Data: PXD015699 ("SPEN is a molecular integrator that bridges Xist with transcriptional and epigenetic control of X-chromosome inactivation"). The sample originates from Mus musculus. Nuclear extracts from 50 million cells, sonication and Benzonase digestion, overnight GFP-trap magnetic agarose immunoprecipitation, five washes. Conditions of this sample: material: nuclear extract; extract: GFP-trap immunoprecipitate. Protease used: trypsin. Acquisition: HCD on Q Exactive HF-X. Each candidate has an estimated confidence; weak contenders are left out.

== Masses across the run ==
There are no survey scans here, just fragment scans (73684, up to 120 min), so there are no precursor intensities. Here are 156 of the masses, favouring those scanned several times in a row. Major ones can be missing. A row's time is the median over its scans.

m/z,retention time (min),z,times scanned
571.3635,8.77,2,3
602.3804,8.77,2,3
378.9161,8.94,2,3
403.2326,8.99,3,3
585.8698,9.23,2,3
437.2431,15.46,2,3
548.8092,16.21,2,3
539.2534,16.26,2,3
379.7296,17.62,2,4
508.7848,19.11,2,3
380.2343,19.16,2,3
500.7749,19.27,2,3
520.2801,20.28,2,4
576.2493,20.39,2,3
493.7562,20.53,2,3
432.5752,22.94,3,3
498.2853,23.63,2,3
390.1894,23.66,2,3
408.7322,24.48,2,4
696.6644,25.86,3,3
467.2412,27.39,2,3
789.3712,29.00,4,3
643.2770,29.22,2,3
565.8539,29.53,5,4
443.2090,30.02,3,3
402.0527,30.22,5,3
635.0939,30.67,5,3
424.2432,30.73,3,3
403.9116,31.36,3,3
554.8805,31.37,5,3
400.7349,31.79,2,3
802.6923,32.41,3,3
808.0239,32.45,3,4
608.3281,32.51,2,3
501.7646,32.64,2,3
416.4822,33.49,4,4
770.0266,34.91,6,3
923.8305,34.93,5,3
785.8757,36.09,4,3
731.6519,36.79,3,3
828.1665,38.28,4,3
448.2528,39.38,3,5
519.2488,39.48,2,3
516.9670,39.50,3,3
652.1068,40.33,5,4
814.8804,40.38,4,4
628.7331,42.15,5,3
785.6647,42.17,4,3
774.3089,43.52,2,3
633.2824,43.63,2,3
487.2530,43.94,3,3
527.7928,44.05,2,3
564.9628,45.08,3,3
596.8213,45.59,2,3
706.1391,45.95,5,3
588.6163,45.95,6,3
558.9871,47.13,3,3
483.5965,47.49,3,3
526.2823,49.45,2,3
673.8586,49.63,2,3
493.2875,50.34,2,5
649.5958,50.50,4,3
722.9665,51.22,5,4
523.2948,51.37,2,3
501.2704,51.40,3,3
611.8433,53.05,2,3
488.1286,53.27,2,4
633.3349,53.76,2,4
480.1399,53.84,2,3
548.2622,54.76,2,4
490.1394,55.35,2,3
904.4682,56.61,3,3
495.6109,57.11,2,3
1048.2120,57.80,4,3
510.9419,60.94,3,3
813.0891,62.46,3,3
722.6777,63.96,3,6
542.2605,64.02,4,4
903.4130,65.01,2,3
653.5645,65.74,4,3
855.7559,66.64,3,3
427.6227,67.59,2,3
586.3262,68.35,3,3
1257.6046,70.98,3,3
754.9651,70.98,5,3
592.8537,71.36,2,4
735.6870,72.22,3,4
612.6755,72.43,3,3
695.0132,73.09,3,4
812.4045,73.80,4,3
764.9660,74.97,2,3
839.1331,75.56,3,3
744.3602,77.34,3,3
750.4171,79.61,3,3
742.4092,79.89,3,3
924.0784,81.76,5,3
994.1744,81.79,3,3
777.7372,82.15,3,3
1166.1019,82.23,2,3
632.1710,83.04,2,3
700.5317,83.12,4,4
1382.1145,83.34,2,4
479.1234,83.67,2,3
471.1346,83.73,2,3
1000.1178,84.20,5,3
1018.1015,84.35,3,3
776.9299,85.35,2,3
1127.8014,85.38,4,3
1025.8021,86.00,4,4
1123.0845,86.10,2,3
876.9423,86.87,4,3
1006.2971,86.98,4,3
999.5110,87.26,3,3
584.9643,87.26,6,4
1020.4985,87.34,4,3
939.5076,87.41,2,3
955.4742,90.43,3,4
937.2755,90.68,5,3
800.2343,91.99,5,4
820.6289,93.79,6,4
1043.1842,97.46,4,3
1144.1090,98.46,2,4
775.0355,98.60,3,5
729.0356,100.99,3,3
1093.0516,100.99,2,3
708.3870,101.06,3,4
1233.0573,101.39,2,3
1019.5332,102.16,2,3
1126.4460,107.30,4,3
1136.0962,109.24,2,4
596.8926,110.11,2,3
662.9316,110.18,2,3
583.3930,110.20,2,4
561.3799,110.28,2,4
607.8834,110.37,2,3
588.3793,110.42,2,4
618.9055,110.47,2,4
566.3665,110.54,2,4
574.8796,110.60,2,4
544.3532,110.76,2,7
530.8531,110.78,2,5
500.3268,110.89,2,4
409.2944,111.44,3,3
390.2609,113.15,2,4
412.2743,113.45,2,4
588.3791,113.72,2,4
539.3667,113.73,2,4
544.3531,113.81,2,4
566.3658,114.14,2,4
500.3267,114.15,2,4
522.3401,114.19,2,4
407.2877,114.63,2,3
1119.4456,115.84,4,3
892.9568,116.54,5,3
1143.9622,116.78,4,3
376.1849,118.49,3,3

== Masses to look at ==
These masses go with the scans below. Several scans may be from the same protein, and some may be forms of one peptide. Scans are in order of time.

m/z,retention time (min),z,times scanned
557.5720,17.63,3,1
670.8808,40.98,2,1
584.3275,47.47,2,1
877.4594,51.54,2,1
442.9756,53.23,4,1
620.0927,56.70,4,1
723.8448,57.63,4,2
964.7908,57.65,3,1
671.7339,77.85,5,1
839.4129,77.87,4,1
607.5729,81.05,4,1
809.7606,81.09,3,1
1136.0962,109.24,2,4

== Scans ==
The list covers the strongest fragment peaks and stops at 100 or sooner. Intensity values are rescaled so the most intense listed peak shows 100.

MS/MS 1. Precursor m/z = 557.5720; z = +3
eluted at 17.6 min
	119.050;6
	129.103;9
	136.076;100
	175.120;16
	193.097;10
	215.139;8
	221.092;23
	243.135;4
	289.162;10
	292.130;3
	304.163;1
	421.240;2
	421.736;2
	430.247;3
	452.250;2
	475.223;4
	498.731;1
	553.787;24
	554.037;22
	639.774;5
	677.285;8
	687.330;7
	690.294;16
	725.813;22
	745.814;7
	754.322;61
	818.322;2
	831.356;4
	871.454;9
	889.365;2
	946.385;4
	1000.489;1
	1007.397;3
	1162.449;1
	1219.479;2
Peak annotations: 175.12 y1, 289.16 y2, 475.22 y4, 677.29 y6, 1007.40 y9, 639.77 y11 2+, 690.29 y12 2+, 725.81 y13 2+, 754.32 y14 2+, 221.09 b2, 292.13 b3, 745.81 y14-NH3 2+, 193.10 a2, 136.08 immonium Y
Proposed peptide: YGATDRSQDDSGENR, probability 99%

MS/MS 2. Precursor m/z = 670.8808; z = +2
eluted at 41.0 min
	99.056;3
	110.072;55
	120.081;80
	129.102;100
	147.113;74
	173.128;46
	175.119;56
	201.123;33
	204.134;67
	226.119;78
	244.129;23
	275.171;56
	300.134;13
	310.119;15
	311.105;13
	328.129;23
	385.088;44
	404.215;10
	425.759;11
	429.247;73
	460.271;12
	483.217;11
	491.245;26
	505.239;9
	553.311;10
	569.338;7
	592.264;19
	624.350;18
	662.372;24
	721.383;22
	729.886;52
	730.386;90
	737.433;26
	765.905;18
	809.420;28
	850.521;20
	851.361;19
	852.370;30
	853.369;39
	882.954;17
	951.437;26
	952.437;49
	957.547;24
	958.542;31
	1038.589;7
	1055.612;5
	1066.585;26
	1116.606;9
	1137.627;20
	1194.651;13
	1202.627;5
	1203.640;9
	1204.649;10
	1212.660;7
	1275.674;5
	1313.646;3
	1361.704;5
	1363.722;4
Peak annotations: 147.11 y1, 204.13 y2, 275.17 y3, 404.22 y4, 491.25 y5, 958.54 y10, 1055.61 y11, 553.31 b5, 624.35 b6, 737.43 b7, 850.52 b8, 425.76 b8 2+, 1066.59 b10, 1137.63 b11, 1194.65 b12, 129.10 y1-H2O, 1038.59 y11-NH3, 460.27 b9-H2O 2+, 662.37 precursor-NH3 2+
Proposed peptide: REPAVALLSEAGK, probability 75%

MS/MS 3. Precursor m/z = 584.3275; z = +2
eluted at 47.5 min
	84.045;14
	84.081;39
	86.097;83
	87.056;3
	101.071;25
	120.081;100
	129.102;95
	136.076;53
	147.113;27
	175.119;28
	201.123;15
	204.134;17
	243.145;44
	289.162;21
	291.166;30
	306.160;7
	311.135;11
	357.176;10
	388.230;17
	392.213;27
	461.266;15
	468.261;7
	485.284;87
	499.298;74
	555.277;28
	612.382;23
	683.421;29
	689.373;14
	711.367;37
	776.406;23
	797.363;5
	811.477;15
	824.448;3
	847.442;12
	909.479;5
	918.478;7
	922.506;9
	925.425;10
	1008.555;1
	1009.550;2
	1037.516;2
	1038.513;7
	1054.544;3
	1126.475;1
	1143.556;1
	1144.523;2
Peak annotations: 175.12 y1, 289.16 y3, 499.30 y5, 612.38 y6, 683.42 y7, 811.48 y8, 357.18 b3, 922.51 y9-NH3, 201.12 a2, 84.05 immonium Q-NH3, 86.10 immonium L/I, 101.07 immonium Q
Proposed peptide: LDQQALPLGGR, probability 99%

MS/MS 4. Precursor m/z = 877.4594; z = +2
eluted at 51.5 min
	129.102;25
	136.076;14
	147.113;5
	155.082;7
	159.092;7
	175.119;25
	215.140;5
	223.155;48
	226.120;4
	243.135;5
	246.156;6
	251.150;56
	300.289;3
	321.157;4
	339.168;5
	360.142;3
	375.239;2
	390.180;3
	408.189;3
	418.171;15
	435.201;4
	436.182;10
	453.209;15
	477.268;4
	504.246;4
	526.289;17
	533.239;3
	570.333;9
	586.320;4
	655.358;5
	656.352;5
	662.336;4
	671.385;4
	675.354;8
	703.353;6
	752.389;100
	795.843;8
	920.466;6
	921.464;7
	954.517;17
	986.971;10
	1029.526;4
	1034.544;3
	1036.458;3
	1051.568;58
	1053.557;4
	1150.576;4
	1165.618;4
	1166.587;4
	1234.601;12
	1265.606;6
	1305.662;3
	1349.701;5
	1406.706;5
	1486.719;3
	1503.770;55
Peak annotations: 175.12 y1, 246.16 y2, 570.33 y6, 671.39 y7, 954.52 y9, 1051.57 y10, 526.29 y10 2+, 1165.62 y11, 1349.70 y13, 675.35 y13 2+, 1406.71 y14, 1503.77 y15, 752.39 y15 2+, 251.15 b2, 703.35 b7, 1034.54 y10-NH3, 223.16 a2, 155.08 int PG, 339.17 int PGPS, 453.21 int PGPSN, 159.09 immonium W
Proposed peptide: HLPGPSNPPWTPVGAAR, probability 99%

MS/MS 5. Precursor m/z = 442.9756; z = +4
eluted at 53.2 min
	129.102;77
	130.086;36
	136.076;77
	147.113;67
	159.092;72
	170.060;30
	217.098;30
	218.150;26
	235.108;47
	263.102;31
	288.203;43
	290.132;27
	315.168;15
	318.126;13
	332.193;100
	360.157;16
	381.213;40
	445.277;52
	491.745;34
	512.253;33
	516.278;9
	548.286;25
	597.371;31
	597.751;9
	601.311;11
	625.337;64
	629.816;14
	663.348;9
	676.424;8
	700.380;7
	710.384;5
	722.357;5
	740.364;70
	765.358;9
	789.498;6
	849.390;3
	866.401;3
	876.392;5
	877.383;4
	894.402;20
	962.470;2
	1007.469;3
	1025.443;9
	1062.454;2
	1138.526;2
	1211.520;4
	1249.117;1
Peak annotations: 147.11 y1, 332.19 y3, 445.28 y4, 318.13 b2, 1211.52 b10, 129.10 y1-H2O, 130.09 y1-NH3, 315.17 y3-NH3, 597.75 b10-NH3 2+, 290.13 a2, 159.09 immonium W
Proposed peptide: WMEANQHSLNILGQK, probability 90%

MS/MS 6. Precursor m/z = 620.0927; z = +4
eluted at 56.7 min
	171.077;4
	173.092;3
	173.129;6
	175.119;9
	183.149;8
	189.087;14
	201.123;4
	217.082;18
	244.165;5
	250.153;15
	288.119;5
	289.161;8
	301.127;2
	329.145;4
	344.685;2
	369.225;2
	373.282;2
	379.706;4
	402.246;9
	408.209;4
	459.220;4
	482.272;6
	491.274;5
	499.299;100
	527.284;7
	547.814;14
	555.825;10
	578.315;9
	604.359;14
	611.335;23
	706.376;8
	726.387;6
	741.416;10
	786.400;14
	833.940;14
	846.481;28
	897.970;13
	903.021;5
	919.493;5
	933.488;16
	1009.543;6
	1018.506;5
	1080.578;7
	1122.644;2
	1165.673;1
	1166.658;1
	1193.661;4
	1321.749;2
Relative to scan 3, this peptide measures about 1309.70 Da heavier. The peaks in common include scan 3's y1, y3 and y5.
Peak annotations: 175.12 y1, 289.16 y3, 402.25 y4, 499.30 y5, 250.15 y5 2+, 741.42 y14 2+, 846.48 y16 2+, 903.02 y17 2+, 217.08 b2, 288.12 b3, 786.40 b7, 527.28 b10 2+, 833.94 b15 2+, 897.97 b16 2+, 933.49 b17 2+, 482.27 y5-NH3, 189.09 a2, 329.15 int AEQ
Proposed peptide: SEAEQKLPLGTRLDQQALPLGGR, probability 99%

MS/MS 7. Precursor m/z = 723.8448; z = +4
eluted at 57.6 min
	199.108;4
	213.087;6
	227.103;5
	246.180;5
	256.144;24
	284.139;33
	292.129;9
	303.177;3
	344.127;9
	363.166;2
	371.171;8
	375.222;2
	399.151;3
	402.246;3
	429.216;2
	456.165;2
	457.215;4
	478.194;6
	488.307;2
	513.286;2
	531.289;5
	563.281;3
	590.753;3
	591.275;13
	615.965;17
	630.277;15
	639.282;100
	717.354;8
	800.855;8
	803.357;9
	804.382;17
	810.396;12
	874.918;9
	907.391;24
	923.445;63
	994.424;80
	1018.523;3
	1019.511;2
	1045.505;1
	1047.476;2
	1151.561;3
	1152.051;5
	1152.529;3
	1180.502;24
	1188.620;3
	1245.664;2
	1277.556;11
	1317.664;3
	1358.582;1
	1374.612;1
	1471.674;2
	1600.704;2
Peak annotations: 246.18 y2, 375.22 y3, 488.31 y4, 810.40 y14 2+, 874.92 y15 2+, 923.45 y16 2+, 615.97 y16 3+, 1045.51 y18 2+, 292.13 b2, 363.17 b3, 478.19 b4, 591.28 b5, 803.36 b7, 1047.48 b9, 563.28 a5, 344.13 int PDM, 399.15 int PEGD, 457.22 int IPDM
Proposed peptide: YQADIPDMLPEGDSDEREQSKLEVK, probability 99%
Looks chimeric with: GLPWSCSADEVQR (2+, m/z 724.34): 303.18 y2, 402.25 y3, 531.29 y4, 717.35 y6, 804.38 y7, 907.39 y8, 994.42 y9, 1180.50 y10, 1277.56 y11

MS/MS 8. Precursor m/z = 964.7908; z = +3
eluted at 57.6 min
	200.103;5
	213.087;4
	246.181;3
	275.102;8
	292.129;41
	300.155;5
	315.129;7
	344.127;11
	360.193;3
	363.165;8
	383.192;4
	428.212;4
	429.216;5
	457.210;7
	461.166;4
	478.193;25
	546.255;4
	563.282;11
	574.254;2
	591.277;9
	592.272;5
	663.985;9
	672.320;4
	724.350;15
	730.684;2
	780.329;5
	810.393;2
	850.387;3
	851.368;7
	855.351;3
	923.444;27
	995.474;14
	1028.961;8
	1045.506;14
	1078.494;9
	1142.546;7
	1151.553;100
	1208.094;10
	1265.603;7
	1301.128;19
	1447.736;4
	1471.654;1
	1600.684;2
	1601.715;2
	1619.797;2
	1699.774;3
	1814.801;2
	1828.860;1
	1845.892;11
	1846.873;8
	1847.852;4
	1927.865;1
Same neutral mass as scan 7, in a different charge state and at about the same time. Shared peaks include that scan's b2, b3, b4, b5, y2, y14 2+, y16 2+ and y18 2+.
Peak annotations: 246.18 y2, 1447.74 y12, 1619.80 y14, 810.39 y14 2+, 1845.89 y16, 923.44 y16 2+, 1045.51 y18 2+, 1151.55 y20 2+, 1208.09 y21 2+, 1265.60 y22 2+, 1301.13 y23 2+, 292.13 b2, 363.17 b3, 478.19 b4, 591.28 b5, 1828.86 y16-NH3, 1142.55 y20-H2O 2+, 275.10 b2-NH3, 461.17 b4-NH3, 574.25 b5-NH3, 563.28 a5, 200.10 int QA, 213.09 int PD, 300.16 int ADI, 315.13 int QAD, 344.13 int PDM, 428.21 int QADI, 457.21 int IPDM
Proposed peptide: YQADIPDMLPEGDSDEREQSKLEVK, probability 90%

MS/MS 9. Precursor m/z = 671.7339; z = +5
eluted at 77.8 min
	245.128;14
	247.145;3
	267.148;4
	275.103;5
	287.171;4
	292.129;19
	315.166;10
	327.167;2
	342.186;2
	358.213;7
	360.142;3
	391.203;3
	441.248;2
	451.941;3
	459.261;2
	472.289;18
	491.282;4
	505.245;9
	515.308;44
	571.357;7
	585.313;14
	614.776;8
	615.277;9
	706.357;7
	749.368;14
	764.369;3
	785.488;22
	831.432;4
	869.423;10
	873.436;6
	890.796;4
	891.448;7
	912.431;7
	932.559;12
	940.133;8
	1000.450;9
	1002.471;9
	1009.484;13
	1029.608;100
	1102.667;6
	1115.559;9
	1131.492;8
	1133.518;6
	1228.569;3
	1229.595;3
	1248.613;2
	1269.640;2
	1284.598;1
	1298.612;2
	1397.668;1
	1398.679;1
Peak annotations: 491.28 y4, 749.37 y6, 912.43 y7, 1009.48 y8, 505.25 y8 2+, 1269.64 y10, 292.13 b2, 869.42 b22 3+, 275.10 b2-NH3
Proposed peptide: YQVFFFGTHETAFLGPKDLFPYEESKEK, probability 90%

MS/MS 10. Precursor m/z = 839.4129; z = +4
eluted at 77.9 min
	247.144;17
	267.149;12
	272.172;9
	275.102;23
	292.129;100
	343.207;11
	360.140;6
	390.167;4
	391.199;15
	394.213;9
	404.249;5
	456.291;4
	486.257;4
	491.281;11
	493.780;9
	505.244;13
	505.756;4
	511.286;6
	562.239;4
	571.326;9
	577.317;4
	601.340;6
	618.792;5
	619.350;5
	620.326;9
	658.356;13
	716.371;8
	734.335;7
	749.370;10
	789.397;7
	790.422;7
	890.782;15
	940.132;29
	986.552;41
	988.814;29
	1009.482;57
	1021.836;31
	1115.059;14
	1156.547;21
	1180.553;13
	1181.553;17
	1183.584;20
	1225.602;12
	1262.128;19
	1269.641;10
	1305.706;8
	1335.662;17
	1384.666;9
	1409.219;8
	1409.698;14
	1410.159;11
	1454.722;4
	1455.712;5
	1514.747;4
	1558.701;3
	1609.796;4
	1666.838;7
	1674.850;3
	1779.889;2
The same neutral mass as scan 9, in a different charge state and at about the same time. Shared peaks include that scan's b2, y4, y6, y8, y8 2+ and y10.
Peak annotations: 404.25 y3, 491.28 y4, 620.33 y5, 749.37 y6, 1009.48 y8, 505.24 y8 2+, 1156.55 y9, 1269.64 y10, 1384.67 y11, 1609.80 y13, 1666.84 y14, 1779.89 y15, 1262.13 y22 2+, 1335.66 y23 2+, 890.78 y23 3+, 1409.22 y24 2+, 988.81 y25 3+, 1021.84 y26 3+, 292.13 b2, 391.20 b3, 275.10 b2-NH3, 1558.70 b13-NH3, 247.14 int VF, 390.17 int PYE, 394.21 int VFF, 734.34 int PYEESK
Proposed peptide: YQVFFFGTHETAFLGPKDLFPYEESKEK, probability 99%

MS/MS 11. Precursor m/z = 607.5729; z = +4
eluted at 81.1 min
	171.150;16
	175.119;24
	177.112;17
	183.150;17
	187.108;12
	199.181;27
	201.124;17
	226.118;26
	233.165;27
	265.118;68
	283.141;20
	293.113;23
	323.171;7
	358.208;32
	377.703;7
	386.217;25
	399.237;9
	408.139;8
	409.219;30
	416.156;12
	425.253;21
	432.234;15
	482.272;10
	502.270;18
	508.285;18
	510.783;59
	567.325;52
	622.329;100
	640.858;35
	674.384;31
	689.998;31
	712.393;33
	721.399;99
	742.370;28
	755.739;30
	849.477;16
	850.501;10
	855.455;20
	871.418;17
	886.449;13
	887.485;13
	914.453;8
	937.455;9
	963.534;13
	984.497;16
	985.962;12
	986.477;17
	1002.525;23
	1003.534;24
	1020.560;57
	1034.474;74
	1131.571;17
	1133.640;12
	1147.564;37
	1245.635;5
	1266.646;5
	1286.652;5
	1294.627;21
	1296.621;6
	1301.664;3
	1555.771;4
Peak annotations: 175.12 y1, 409.22 y3, 508.29 y4, 622.33 y5, 721.40 y6, 425.25 y7 2+, 963.53 y8, 482.27 y8 2+, 1020.56 y9, 510.78 y9 2+, 1133.64 y10, 567.33 y10 2+, 640.86 y11 2+, 712.39 y18 3+, 293.11 b2, 408.14 b3, 1034.47 b8, 1147.56 b9, 1294.63 b10, 1003.53 y9-NH3, 502.27 y9-NH3 2+, 265.12 a2, 399.24 int RLE
Proposed peptide: YEDLRLEDLFIGNKVNVFSR, probability 99%

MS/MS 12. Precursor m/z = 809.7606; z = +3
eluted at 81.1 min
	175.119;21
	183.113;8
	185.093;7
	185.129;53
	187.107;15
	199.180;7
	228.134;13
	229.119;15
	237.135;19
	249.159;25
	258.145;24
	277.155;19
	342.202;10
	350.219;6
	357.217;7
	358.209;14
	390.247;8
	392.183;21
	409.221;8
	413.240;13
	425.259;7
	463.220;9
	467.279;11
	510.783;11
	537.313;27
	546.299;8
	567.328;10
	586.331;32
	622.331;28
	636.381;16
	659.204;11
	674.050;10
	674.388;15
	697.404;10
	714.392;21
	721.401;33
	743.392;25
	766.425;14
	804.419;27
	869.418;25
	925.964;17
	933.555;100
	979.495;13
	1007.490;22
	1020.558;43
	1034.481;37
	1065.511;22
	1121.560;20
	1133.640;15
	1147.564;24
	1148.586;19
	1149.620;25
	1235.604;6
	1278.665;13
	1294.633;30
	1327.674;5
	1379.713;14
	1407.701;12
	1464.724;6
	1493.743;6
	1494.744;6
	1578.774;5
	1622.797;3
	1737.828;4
The same neutral mass as scan 11, at another charge and at about the same time. Shared peaks include that scan's y1, y3, y5, y6, y9, y9 2+, y10 and y10 2+.
Peak annotations: 175.12 y1, 409.22 y3, 622.33 y5, 721.40 y6, 1020.56 y9, 510.78 y9 2+, 1133.64 y10, 567.33 y10 2+, 697.40 y12 2+, 674.05 y17 3+, 1034.48 b8, 1147.56 b9, 1294.63 b10, 1407.70 b11, 1464.72 b12, 1578.77 b13, 1379.71 a11, 674.39 y17 3+ isotope
Proposed peptide: YEDLRLEDLFIGNKVNVFSR, probability 99%

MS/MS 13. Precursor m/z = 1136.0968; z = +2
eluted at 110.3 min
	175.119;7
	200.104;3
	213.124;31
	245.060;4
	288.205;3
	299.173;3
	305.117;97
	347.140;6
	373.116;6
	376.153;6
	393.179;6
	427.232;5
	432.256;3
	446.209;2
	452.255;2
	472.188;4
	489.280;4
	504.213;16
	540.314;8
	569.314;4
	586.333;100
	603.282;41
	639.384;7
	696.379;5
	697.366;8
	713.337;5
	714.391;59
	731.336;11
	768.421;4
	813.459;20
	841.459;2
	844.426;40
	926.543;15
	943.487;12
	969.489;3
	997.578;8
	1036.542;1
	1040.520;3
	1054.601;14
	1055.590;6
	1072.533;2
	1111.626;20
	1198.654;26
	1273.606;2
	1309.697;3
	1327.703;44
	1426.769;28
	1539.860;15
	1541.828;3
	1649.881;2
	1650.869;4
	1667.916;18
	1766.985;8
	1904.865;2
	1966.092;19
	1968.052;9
Peak annotations: no assignments
Proposed peptide: unknown

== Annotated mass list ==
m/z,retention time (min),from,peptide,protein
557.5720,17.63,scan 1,YGATDRSQDDSGENR,Rbm10
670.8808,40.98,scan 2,REPAVALLSEAGK (uncertain),-
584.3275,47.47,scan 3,LDQQALPLGGR,Rbm10
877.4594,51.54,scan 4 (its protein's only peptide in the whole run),HLPGPSNPPWTPVGAAR,Mbd3 (rests on one peptide)
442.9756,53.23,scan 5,WMEANQHSLNILGQK,Rbm10
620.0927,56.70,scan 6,SEAEQKLPLGTRLDQQALPLGGR,Rbm10
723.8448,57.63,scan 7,YQADIPDMLPEGDSDEREQSKLEVK,Mta3
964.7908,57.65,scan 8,YQADIPDMLPEGDSDEREQSKLEVK,Mta3
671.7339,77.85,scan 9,YQVFFFGTHETAFLGPKDLFPYEESKEK,Hdgf
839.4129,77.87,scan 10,YQVFFFGTHETAFLGPKDLFPYEESKEK,Hdgf
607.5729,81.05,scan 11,YEDLRLEDLFIGNKVNVFSR,Nme7
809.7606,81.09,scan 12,YEDLRLEDLFIGNKVNVFSR,Nme7
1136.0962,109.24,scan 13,unassigned,-

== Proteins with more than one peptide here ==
- Scans 1, 3, 5 and 6: 4 peptides of RNA-binding protein 10 (Rbm10, Q99KG3). These scans cover residues 16-30, 187-201 and 241-263 of its 930 residues.